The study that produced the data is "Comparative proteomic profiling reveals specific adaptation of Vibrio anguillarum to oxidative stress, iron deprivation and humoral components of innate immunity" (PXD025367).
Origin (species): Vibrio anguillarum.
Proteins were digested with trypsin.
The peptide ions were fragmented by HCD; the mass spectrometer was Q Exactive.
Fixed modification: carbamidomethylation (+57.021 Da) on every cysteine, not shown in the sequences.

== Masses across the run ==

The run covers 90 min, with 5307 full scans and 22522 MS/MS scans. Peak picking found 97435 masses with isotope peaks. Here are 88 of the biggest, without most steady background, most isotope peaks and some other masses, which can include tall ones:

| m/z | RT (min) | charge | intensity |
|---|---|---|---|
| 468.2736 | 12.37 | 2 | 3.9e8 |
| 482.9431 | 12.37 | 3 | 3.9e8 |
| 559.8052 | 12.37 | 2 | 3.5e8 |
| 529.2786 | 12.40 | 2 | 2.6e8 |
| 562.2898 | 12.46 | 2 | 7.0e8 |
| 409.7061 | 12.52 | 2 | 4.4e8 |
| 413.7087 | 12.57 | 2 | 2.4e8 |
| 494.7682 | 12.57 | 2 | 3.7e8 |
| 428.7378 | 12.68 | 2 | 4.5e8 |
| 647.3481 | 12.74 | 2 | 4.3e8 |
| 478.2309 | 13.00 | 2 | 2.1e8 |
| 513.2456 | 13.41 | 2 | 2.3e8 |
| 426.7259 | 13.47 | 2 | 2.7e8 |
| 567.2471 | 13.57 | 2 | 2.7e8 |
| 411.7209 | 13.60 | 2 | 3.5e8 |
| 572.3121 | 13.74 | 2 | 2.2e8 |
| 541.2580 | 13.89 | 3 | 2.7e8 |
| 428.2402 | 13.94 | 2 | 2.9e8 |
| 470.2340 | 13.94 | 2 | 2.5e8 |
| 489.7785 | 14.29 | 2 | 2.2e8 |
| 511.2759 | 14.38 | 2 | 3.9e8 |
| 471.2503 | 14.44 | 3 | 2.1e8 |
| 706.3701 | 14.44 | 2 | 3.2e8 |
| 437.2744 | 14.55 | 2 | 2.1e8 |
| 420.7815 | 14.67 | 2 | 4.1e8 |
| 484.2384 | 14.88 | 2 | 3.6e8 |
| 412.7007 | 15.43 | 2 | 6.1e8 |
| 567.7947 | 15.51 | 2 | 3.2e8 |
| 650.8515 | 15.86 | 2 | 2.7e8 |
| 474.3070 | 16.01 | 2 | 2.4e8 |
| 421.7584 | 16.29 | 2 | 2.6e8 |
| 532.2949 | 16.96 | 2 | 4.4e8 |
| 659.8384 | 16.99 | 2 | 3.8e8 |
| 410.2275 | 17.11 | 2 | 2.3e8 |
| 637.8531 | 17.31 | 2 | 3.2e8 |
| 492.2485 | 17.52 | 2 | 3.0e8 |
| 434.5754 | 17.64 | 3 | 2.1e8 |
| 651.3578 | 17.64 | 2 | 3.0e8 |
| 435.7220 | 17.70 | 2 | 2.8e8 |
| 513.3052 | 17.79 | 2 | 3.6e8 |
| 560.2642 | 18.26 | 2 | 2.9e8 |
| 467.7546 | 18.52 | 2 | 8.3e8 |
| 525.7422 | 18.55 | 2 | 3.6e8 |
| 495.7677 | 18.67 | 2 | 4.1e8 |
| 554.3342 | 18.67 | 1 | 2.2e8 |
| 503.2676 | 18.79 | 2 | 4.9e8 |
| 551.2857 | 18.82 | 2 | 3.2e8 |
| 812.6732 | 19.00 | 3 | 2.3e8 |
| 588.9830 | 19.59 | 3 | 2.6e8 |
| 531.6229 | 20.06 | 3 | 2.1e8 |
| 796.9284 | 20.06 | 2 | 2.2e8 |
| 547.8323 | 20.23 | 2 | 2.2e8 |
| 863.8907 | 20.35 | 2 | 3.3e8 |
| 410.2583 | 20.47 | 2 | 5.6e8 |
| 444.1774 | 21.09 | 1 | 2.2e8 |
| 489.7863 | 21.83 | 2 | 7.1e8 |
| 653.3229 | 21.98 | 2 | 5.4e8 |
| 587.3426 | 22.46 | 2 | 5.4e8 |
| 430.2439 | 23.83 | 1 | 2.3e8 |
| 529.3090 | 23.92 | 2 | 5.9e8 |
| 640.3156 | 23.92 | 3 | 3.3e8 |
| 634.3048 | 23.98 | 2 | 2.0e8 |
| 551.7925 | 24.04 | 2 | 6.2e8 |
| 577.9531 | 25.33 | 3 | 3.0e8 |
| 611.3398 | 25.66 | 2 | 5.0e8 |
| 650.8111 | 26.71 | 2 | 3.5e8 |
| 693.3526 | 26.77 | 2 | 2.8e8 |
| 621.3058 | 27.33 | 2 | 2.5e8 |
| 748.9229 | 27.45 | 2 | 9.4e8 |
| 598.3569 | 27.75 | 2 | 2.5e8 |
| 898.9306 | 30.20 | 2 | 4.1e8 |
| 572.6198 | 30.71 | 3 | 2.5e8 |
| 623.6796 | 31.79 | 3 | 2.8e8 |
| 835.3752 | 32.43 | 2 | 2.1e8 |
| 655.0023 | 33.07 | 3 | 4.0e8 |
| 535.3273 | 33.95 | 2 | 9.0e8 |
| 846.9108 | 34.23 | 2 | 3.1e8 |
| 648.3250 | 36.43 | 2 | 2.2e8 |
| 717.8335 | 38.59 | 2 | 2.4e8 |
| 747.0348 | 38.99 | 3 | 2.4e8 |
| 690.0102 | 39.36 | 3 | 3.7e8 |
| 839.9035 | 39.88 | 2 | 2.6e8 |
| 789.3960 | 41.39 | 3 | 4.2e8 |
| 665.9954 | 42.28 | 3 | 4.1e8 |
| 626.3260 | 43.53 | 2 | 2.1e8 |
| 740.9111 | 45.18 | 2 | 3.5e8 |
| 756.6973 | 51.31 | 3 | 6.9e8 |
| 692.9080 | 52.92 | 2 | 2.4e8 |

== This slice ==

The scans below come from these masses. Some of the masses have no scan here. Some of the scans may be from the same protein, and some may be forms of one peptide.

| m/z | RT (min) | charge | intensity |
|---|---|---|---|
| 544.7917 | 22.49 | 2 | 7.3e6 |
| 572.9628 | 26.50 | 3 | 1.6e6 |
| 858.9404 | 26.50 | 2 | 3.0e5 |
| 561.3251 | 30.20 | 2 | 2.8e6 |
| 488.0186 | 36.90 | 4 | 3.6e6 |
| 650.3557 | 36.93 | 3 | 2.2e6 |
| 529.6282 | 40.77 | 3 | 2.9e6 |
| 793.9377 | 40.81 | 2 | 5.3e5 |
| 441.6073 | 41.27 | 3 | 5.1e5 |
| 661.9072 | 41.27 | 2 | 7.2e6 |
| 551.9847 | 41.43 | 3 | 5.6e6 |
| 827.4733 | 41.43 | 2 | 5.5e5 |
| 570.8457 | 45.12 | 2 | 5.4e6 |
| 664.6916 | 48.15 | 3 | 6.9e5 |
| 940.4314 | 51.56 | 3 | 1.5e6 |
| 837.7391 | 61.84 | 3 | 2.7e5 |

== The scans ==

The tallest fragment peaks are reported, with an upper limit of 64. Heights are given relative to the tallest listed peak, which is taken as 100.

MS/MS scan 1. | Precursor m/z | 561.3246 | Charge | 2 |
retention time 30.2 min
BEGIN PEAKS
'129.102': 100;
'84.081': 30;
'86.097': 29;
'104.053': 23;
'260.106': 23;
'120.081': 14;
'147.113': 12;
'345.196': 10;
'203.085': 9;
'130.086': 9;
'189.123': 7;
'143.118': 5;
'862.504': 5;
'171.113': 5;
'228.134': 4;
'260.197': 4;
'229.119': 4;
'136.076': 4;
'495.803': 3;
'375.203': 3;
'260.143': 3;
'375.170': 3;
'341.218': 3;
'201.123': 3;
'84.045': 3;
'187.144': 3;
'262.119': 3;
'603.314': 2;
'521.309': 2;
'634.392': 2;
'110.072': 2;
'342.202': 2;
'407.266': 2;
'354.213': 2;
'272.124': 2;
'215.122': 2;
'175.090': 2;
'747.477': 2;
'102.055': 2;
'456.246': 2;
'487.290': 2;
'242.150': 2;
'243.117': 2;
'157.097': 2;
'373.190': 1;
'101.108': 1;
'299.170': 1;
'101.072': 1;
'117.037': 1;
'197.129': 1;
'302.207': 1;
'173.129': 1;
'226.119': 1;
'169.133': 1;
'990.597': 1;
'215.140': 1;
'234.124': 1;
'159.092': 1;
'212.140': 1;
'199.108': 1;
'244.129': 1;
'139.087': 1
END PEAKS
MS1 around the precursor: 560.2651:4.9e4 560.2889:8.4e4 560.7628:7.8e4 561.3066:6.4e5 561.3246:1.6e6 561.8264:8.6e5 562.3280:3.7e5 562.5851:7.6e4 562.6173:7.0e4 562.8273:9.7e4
Candidates, best first:
#1 MKDLLNFLK - 0.99
From: DNA-directed RNA polymerase subunit beta' (rpoC, A0A191W0Z3)
Ion assignments:
- 129.10: y_1-H2O
- 84.08: imm K-NH3
- 86.10: imm L/I
- 104.05: imm M
- 120.08: imm F
- 147.11: y_1
- 130.09: y_1-NH3
- 862.50: y_7
- 260.20: y_2
- 495.80: y_8^2
- 375.20: internal-LNF
- 260.14: b_2
- 375.17: b_3
- 341.22: internal-LLN
- 521.31: y_4
- 634.39: y_5
- 342.20: internal-DLL
- 407.27: y_3
- 747.48: y_6
- 456.25: internal-DLLN
- 487.29: y_8-NH3^2
- 243.12: b_2-NH3
- 101.11: imm K
- 990.60: y_8

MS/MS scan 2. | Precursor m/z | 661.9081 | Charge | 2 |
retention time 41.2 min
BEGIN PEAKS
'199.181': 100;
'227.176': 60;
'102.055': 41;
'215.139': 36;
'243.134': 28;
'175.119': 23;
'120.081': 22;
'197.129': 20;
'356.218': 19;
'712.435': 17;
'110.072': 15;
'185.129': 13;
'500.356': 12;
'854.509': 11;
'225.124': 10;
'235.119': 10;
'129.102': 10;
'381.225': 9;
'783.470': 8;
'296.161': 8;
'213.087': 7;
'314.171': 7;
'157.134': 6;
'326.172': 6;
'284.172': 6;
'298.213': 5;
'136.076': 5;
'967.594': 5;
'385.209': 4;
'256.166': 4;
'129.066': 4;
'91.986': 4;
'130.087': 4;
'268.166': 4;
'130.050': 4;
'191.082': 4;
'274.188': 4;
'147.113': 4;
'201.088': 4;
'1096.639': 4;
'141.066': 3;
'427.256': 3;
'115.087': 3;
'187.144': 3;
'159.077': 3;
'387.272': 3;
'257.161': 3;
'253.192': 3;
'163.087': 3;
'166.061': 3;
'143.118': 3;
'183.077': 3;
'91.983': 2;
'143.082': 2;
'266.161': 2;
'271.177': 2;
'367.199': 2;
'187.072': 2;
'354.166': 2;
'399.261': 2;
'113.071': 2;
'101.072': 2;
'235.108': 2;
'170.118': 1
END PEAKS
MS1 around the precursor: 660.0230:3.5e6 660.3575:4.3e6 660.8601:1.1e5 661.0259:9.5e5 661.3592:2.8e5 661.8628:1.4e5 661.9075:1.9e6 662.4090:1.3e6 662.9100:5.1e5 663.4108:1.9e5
Candidates, best first:
#1 LLELAAPDIIVR - 0.99
From: DNA-directed RNA polymerase subunit beta' (rpoC, A0A191W0Z3)
Ion assignments:
- 199.18: a_2
- 227.18: b_2
- 102.06: imm E
- 215.14: internal-LE-CO
- 243.13: internal-LE
- 175.12: y_1
- 356.22: b_3
- 712.44: y_6
- 185.13: internal-LA
- 500.36: y_4
- 854.51: y_8
- 225.12: internal-LE-H2O
- 783.47: y_7
- 296.16: internal-ELA-H2O
- 213.09: internal-PD
- 314.17: internal-ELA
- 157.13: internal-LA-CO
- 326.17: internal-PDI
- 967.59: y_9
- 385.21: internal-ELAA
- 256.17: internal-LAA
- 274.19: y_2
- 1096.64: y_10
- 427.26: internal-LELA
- 115.09: internal-AA-CO
- 387.27: y_3
- 257.16: y_2-NH3
- 143.08: internal-AA

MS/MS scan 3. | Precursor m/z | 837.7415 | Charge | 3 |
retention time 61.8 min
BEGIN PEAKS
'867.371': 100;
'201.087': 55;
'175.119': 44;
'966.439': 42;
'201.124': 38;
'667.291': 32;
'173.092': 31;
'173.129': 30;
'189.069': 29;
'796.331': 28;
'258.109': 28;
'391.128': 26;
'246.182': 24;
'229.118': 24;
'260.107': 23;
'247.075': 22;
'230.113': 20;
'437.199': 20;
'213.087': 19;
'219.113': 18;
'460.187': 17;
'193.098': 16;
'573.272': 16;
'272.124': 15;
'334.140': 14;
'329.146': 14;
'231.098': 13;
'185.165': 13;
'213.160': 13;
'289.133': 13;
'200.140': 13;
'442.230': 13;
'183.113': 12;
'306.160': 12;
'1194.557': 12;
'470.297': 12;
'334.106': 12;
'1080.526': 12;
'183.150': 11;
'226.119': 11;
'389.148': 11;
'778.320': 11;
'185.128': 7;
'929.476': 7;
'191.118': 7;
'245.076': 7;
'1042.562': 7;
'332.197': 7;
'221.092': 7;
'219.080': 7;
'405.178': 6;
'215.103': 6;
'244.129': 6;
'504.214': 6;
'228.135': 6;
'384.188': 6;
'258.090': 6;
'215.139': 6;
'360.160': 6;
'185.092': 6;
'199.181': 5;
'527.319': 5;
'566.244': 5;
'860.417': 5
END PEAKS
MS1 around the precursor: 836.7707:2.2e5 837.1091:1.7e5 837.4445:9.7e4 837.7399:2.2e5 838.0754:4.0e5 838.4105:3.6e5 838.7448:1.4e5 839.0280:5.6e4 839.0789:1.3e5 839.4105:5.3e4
Candidates, best first:
#1 MGAEAIKDLLGSMDLVAETEMMR - 0.99
From: DNA-directed RNA polymerase subunit beta' (rpoC, A0A191W0Z3)
Ion assignments:
- 867.37: y_7
- 175.12: y_1
- 966.44: y_8
- 667.29: y_5
- 189.07: b_2
- 796.33: y_6
- 258.11: internal-GAE
- 391.13: internal-GSMD
- 260.11: b_3
- 437.20: y_3
- 460.19: b_5
- 573.27: b_6
- 272.12: internal-AEA
- 329.15: internal-GAEA
- 289.13: y_2-NH3
- 306.16: y_2
- 1194.56: y_10
- 470.30: internal-IKDL
- 334.11: internal-SMD
- 389.15: b_4
- 778.32: y_6-H2O
- 929.48: b_9
- 1042.56: b_10
- 360.16: internal-MDL
- 566.24: y_4

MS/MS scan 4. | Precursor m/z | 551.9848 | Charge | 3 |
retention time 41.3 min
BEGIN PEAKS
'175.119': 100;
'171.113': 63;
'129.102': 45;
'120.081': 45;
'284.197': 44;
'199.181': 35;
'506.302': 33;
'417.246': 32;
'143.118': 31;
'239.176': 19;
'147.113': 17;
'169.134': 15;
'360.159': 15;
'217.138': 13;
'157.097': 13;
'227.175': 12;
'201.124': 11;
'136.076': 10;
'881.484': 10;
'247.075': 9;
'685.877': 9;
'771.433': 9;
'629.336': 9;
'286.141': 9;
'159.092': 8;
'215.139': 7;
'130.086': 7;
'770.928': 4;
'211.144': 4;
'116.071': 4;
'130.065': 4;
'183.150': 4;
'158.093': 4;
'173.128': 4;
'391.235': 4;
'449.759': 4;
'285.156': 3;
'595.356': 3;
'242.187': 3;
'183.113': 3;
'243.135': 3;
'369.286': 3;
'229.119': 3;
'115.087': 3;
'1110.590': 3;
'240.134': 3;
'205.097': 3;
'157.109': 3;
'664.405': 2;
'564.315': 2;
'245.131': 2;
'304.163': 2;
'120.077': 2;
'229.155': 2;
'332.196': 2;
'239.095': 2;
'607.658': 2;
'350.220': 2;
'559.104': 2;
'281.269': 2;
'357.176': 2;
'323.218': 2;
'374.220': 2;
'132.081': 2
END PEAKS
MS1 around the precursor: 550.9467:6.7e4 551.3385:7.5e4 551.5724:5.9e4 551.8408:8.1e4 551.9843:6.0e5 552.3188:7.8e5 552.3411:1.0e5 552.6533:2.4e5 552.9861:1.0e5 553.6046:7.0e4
Candidates, best first:
#1 IGLLMDIPLRDIER - 0.99
From: DNA-directed RNA polymerase subunit beta' (rpoC, A0A191W0Z3)
Ion assignments:
- 175.12: y_1
- 171.11: b_2
- 284.20: b_3
- 199.18: internal-LL-CO
- 506.30: y_8^2
- 417.25: y_3
- 143.12: a_2
- 360.16: internal-LMD
- 217.14: internal-LM-CO
- 227.18: internal-LL
- 201.12: internal-DI-CO
- 881.48: y_7-NH3
- 247.08: internal-MD
- 685.88: y_11^2
- 629.34: y_10^2
- 215.14: internal-IE-CO
- 770.93: y_13^2
- 211.14: internal-IP
- 183.15: internal-IP-CO
- 158.09: y_1-NH3
- 449.76: y_7^2
- 595.36: internal-PLRDI
- 243.14: internal-IE
- 229.12: internal-DI
- 157.11: y_1-H2O
- 245.13: internal-LM
- 304.16: y_2

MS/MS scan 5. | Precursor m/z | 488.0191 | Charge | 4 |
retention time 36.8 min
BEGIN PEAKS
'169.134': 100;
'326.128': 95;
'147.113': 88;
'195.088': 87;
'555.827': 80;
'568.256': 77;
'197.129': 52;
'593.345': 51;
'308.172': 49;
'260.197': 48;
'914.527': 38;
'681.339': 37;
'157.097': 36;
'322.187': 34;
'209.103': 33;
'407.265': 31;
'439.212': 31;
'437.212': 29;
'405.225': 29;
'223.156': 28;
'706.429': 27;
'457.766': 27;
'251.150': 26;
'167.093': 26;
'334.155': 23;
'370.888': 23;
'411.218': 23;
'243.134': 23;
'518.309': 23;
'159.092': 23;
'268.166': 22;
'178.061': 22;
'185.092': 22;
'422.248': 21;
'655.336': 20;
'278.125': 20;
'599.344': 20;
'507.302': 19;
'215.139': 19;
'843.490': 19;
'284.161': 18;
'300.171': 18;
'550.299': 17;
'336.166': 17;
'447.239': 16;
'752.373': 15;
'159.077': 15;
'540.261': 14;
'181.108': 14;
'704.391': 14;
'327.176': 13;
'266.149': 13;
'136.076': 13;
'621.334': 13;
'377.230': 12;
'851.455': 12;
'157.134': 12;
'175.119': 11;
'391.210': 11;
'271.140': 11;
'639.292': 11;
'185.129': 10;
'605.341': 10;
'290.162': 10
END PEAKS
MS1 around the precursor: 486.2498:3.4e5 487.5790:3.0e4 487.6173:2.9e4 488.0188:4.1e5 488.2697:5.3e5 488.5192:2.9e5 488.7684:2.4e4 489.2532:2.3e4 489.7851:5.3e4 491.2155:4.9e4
Candidates, best first:
#1 MGHIELASPVAHIWFLK - 0.99
From: DNA-directed RNA polymerase subunit beta' (rpoC, A0A191W0Z3)
Ion assignments:
- 169.13: internal-PV-CO
- 326.13: b_3
- 147.11: y_1
- 195.09: internal-GH
- 555.83: y_9^2
- 568.26: b_5
- 197.13: internal-PV
- 593.35: y_4
- 308.17: internal-GHI
- 260.20: y_2
- 914.53: y_7
- 681.34: b_6
- 157.10: internal-SP-CO
- 322.19: internal-AHI
- 209.10: internal-AH
- 407.27: y_3
- 439.21: b_4
- 437.21: internal-GHIE
- 405.23: internal-PVAH
- 223.16: internal-HI-CO
- 706.43: y_5
- 457.77: y_7^2
- 251.15: internal-HI
- 167.09: internal-GH-CO
- 334.16: internal-WF
- 370.89: y_9^3
- 411.22: a_4
- 243.13: internal-IE
- 518.31: internal-PVAHI
- 159.09: imm W
- 268.17: internal-PVA
- 185.09: internal-SP
- 422.25: y_6^2
- 599.34: y_10^2
- 507.30: y_8^2
- 215.14: internal-IE-CO
- 843.49: y_6
- 284.16: internal-SPV
- 300.17: internal-IW
- 447.24: internal-IWF
- 752.37: b_7
- 159.08: internal-AS
- 540.26: a_5
- 181.11: internal-AH-CO
- 704.39: internal-PVAHIW
- 266.15: internal-SPV-H2O
- 157.13: internal-LA-CO
- 185.13: internal-LA

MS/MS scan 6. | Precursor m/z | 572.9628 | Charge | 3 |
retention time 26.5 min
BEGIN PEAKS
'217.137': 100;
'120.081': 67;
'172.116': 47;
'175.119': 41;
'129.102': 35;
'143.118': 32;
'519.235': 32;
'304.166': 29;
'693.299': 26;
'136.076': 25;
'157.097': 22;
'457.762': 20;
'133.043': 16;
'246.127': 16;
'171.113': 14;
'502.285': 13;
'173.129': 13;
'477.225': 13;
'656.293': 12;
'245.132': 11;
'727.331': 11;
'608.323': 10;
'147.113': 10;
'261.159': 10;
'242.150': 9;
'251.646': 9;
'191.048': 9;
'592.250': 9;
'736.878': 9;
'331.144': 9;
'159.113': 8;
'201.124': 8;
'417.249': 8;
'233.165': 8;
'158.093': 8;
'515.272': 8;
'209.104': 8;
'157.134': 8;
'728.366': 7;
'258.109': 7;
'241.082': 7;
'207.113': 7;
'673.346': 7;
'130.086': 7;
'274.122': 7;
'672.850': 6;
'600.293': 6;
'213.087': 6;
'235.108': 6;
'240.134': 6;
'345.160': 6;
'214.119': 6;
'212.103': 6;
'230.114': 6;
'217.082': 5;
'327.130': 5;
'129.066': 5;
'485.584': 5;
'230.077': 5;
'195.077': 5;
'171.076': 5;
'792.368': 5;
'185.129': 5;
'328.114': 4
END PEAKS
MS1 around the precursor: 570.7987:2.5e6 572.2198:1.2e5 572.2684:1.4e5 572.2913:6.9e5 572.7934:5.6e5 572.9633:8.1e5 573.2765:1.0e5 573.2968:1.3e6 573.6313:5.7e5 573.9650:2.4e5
Candidates, best first:
#1 MLQESVDALLDNGRR - 0.99
From: DNA-directed RNA polymerase subunit beta' (rpoC, A0A191W0Z3)
Ion assignments:
- 217.14: a_2
- 175.12: y_1
- 457.76: y_8^2
- 502.29: y_4
- 245.13: b_2
- 608.32: y_11^2
- 251.65: y_4^2
- 736.88: y_13^2
- 158.09: y_1-NH3
- 515.27: y_9^2
- 728.37: y_13-NH3^2
- 673.35: y_12^2+i
- 672.85: y_12^2

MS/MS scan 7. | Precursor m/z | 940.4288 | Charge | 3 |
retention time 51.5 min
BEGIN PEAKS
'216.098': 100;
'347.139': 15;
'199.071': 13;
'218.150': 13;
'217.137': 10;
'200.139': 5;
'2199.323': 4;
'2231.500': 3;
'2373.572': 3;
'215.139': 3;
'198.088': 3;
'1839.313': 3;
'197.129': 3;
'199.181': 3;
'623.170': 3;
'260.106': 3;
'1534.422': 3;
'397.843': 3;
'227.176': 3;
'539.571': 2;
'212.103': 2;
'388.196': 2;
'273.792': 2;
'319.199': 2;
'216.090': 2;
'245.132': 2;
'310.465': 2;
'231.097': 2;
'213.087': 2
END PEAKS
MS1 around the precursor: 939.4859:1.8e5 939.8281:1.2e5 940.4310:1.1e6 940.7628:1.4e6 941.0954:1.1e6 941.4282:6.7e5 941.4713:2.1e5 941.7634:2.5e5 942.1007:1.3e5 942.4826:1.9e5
Candidates, best first:
#1 SQMLTEEEYLDRLEEWGDEFTAK - 0.60
#2 other - 0.40
From: DNA-directed RNA polymerase subunit beta' (rpoC, A0A191W0Z3), if the peptide is right
Ion assignments:
- 216.10: b_2
- 347.14: b_3
- 199.07: b_2-NH3
- 218.15: y_2
- 217.14: internal-ML-CO
- 200.14: y_2-H2O
- 215.14: internal-LT
- 198.09: b_2-H2O
- 197.13: internal-LT-H2O
- 260.11: internal-QM
- 319.20: y_3
- 245.13: internal-ML
- 231.10: internal-TE
- 213.09: internal-TE-H2O

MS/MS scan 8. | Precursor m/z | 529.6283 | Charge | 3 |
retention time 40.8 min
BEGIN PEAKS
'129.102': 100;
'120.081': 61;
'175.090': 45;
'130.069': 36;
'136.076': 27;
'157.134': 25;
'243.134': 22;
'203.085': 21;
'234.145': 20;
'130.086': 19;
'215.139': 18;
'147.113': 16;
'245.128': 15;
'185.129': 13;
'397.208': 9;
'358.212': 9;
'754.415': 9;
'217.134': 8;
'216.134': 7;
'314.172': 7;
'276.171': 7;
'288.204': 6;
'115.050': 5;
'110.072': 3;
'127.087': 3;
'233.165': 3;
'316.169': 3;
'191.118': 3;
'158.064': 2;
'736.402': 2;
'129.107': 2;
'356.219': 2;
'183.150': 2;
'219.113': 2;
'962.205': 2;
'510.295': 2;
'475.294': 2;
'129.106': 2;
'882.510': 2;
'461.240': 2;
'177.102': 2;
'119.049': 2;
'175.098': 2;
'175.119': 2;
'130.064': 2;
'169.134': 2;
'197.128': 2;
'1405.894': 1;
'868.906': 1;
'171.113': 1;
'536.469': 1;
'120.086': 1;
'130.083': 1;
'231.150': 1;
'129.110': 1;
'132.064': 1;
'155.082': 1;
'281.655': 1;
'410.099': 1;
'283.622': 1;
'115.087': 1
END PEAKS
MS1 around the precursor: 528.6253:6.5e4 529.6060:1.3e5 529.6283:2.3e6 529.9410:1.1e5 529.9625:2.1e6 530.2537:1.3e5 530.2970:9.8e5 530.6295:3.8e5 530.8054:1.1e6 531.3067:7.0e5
Candidates, best first:
#1 MALELFKPFIYSK - 0.99
From: DNA-directed RNA polymerase subunit beta' (rpoC, A0A191W0Z3)
Ion assignments:
- 129.10: y_1-H2O
- 120.08: imm F
- 175.09: a_2
- 136.08: imm Y
- 157.13: internal-AL-CO
- 243.13: internal-LE
- 203.09: b_2
- 234.15: y_2
- 130.09: y_1-NH3
- 215.14: internal-LE-CO
- 147.11: y_1
- 245.13: internal-PF
- 185.13: internal-AL
- 397.21: y_3
- 358.21: internal-PFI
- 754.42: y_6
- 217.13: internal-PF-CO
- 216.13: y_2-H2O
- 314.17: internal-ALE
- 276.17: internal-FK
- 316.17: b_3
- 736.40: y_6-H2O
- 356.22: internal-LEL
- 510.30: y_4
- 882.51: y_7

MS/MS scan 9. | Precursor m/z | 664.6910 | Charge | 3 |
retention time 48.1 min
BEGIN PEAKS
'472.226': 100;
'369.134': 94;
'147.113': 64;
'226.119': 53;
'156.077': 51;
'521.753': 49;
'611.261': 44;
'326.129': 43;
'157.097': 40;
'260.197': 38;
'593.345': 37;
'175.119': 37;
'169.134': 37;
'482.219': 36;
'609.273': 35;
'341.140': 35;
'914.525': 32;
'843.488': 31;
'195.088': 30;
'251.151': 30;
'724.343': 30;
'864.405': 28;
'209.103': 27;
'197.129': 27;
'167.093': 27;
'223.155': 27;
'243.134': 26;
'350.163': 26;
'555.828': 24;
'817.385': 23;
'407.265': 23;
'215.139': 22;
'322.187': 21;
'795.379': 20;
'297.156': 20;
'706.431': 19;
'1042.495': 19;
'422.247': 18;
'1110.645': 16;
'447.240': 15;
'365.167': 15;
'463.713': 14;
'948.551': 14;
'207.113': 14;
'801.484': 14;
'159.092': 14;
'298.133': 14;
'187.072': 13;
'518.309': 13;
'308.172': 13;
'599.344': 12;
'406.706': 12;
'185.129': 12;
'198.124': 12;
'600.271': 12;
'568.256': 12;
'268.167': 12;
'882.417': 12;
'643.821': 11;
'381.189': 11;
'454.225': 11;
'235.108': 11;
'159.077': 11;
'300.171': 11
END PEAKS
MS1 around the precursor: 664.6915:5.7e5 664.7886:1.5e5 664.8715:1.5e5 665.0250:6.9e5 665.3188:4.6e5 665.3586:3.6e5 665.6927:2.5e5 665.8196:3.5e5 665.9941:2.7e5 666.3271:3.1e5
Relative to scan 5, this peptide measures about 43.00 Da heavier. Shared peaks include that scan's y_3, y_4, y_5, y_6, y_6^2, y_7, y_9^2 and y_10^2. Moved by the same mass: that scan's b_3 to 369.13, b_4 to 482.22, b_5 to 611.26, b_6 to 724.34, b_7 to 795.38.
Candidates, best first:
#1 (carb)-MGHIELASPVAHIWFLK - 0.80
#2 other - 0.20
From: DNA-directed RNA polymerase subunit beta' (rpoC, A0A191W0Z3), if the peptide is right
Ion assignments:
- 369.13: b_3
- 147.11: y_1
- 611.26: b_5
- 260.20: y_2
- 593.35: y_4
- 482.22: b_4
- 341.14: a_3
- 914.53: y_7
- 843.49: y_6
- 724.34: b_6
- 864.41: b_8-H2O
- 555.83: y_9^2
- 407.27: y_3
- 322.19: internal-AHI
- 795.38: b_7
- 706.43: y_5
- 422.25: y_6^2
- 1110.65: y_9
- 447.24: internal-IWF
- 159.09: imm W
- 518.31: internal-PVAHI
- 308.17: internal-GHI
- 599.34: y_10^2
- 268.17: internal-PVA
- 882.42: b_8
- 643.82: b_12^2
- 454.23: a_4

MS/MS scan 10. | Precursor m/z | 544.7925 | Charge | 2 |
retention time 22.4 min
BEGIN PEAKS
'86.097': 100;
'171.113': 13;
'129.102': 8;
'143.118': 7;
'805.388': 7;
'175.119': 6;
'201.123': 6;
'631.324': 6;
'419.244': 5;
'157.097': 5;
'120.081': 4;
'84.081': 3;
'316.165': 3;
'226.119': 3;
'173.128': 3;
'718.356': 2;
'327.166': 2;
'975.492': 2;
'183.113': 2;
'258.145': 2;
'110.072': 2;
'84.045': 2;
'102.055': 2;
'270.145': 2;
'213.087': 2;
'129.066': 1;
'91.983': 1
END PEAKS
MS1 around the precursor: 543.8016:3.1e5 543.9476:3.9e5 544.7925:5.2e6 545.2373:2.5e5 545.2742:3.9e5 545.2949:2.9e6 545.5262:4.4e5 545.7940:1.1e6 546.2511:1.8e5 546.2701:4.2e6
Candidates, best first:
#1 IGLSSPDMIR - 0.99
From: DNA-directed RNA polymerase subunit beta' (rpoC, A0A191W0Z3)
Ion assignments:
- 86.10: imm L/I
- 171.11: b_2
- 143.12: a_2
- 805.39: y_7
- 175.12: y_1
- 201.12: internal-LS
- 631.32: y_5
- 419.24: y_3
- 316.17: y_5^2
- 173.13: internal-LS-CO
- 718.36: y_6
- 975.49: y_9
- 183.11: internal-LS-H2O
- 258.15: internal-GLS
- 213.09: internal-PD

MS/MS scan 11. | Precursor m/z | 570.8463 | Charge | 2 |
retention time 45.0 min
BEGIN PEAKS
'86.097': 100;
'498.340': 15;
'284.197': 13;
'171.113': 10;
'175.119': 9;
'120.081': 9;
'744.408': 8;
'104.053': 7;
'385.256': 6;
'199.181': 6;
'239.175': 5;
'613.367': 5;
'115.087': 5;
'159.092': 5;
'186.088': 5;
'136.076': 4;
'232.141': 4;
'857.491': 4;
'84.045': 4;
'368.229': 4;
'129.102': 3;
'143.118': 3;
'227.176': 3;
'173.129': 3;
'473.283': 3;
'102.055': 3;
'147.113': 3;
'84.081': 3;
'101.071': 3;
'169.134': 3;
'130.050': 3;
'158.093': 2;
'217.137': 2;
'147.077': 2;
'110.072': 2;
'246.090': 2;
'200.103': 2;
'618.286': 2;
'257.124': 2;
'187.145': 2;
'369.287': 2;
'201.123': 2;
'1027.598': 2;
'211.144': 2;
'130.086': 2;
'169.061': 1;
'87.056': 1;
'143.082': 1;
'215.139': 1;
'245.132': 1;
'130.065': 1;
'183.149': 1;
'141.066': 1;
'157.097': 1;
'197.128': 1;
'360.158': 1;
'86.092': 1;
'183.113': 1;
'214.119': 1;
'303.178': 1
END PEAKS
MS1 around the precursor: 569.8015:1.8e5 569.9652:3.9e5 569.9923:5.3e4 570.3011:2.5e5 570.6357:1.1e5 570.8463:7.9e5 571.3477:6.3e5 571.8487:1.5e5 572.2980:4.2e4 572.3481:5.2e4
Compared with scan 4, this peptide measures about 513.25 Da lighter. Recurring here: that scan's b_2, b_3 and y_1.
Candidates, best first:
#1 IGLLMDIPLR - 0.99
From: DNA-directed RNA polymerase subunit beta' (rpoC, A0A191W0Z3)
Ion assignments:
- 86.10: imm L/I
- 498.34: y_4
- 284.20: b_3
- 171.11: b_2
- 175.12: y_1
- 744.41: y_6
- 104.05: imm M
- 385.26: y_3
- 199.18: internal-LL-CO
- 613.37: y_5
- 857.49: y_7
- 368.23: y_3-NH3
- 143.12: a_2
- 227.18: internal-LL
- 158.09: y_1-NH3
- 217.14: internal-LM-CO
- 1027.60: y_9
- 211.14: internal-IP
- 245.13: internal-LM
- 183.15: internal-IP-CO
- 360.16: internal-LMD

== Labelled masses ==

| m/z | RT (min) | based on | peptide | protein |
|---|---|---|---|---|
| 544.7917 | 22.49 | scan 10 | IGLSSPDMIR | rpoC |
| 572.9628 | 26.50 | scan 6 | MLQESVDALLDNGRR | rpoC |
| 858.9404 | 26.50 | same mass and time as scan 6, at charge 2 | MLQESVDALLDNGRR | rpoC |
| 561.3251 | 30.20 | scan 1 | MKDLLNFLK | rpoC |
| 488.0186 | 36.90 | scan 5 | MGHIELASPVAHIWFLK | rpoC |
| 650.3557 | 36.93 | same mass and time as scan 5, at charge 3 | MGHIELASPVAHIWFLK | rpoC |
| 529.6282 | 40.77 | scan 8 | MALELFKPFIYSK | rpoC |
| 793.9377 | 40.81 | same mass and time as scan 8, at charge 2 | MALELFKPFIYSK | rpoC |
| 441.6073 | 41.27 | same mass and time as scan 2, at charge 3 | LLELAAPDIIVR | rpoC |
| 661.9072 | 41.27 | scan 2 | LLELAAPDIIVR | rpoC |
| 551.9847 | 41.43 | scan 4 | IGLLMDIPLRDIER | rpoC |
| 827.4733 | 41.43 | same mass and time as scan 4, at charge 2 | IGLLMDIPLRDIER | rpoC |
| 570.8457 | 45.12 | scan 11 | IGLLMDIPLR | rpoC |
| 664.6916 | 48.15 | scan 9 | (carb)-MGHIELASPVAHIWFLK (uncertain) | rpoC, if the peptide is right |
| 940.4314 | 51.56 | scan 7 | SQMLTEEEYLDRLEEWGDEFTAK (uncertain) | rpoC, if the peptide is right |
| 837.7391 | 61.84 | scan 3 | MGAEAIKDLLGSMDLVAETEMMR | rpoC |

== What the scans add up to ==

- Scans 1, 2, 3, 4, 5, 6, 8, 10 and 11: 9 peptides of DNA-directed RNA polymerase subunit beta' (rpoC, A0A191W0Z3). These scans cover residues 1-9, 22-31, 102-118, 124-137, 180-202, 282-293, 298-312 and 372-384 of its 1400 residues. Scans 7 and 9 may belong here too.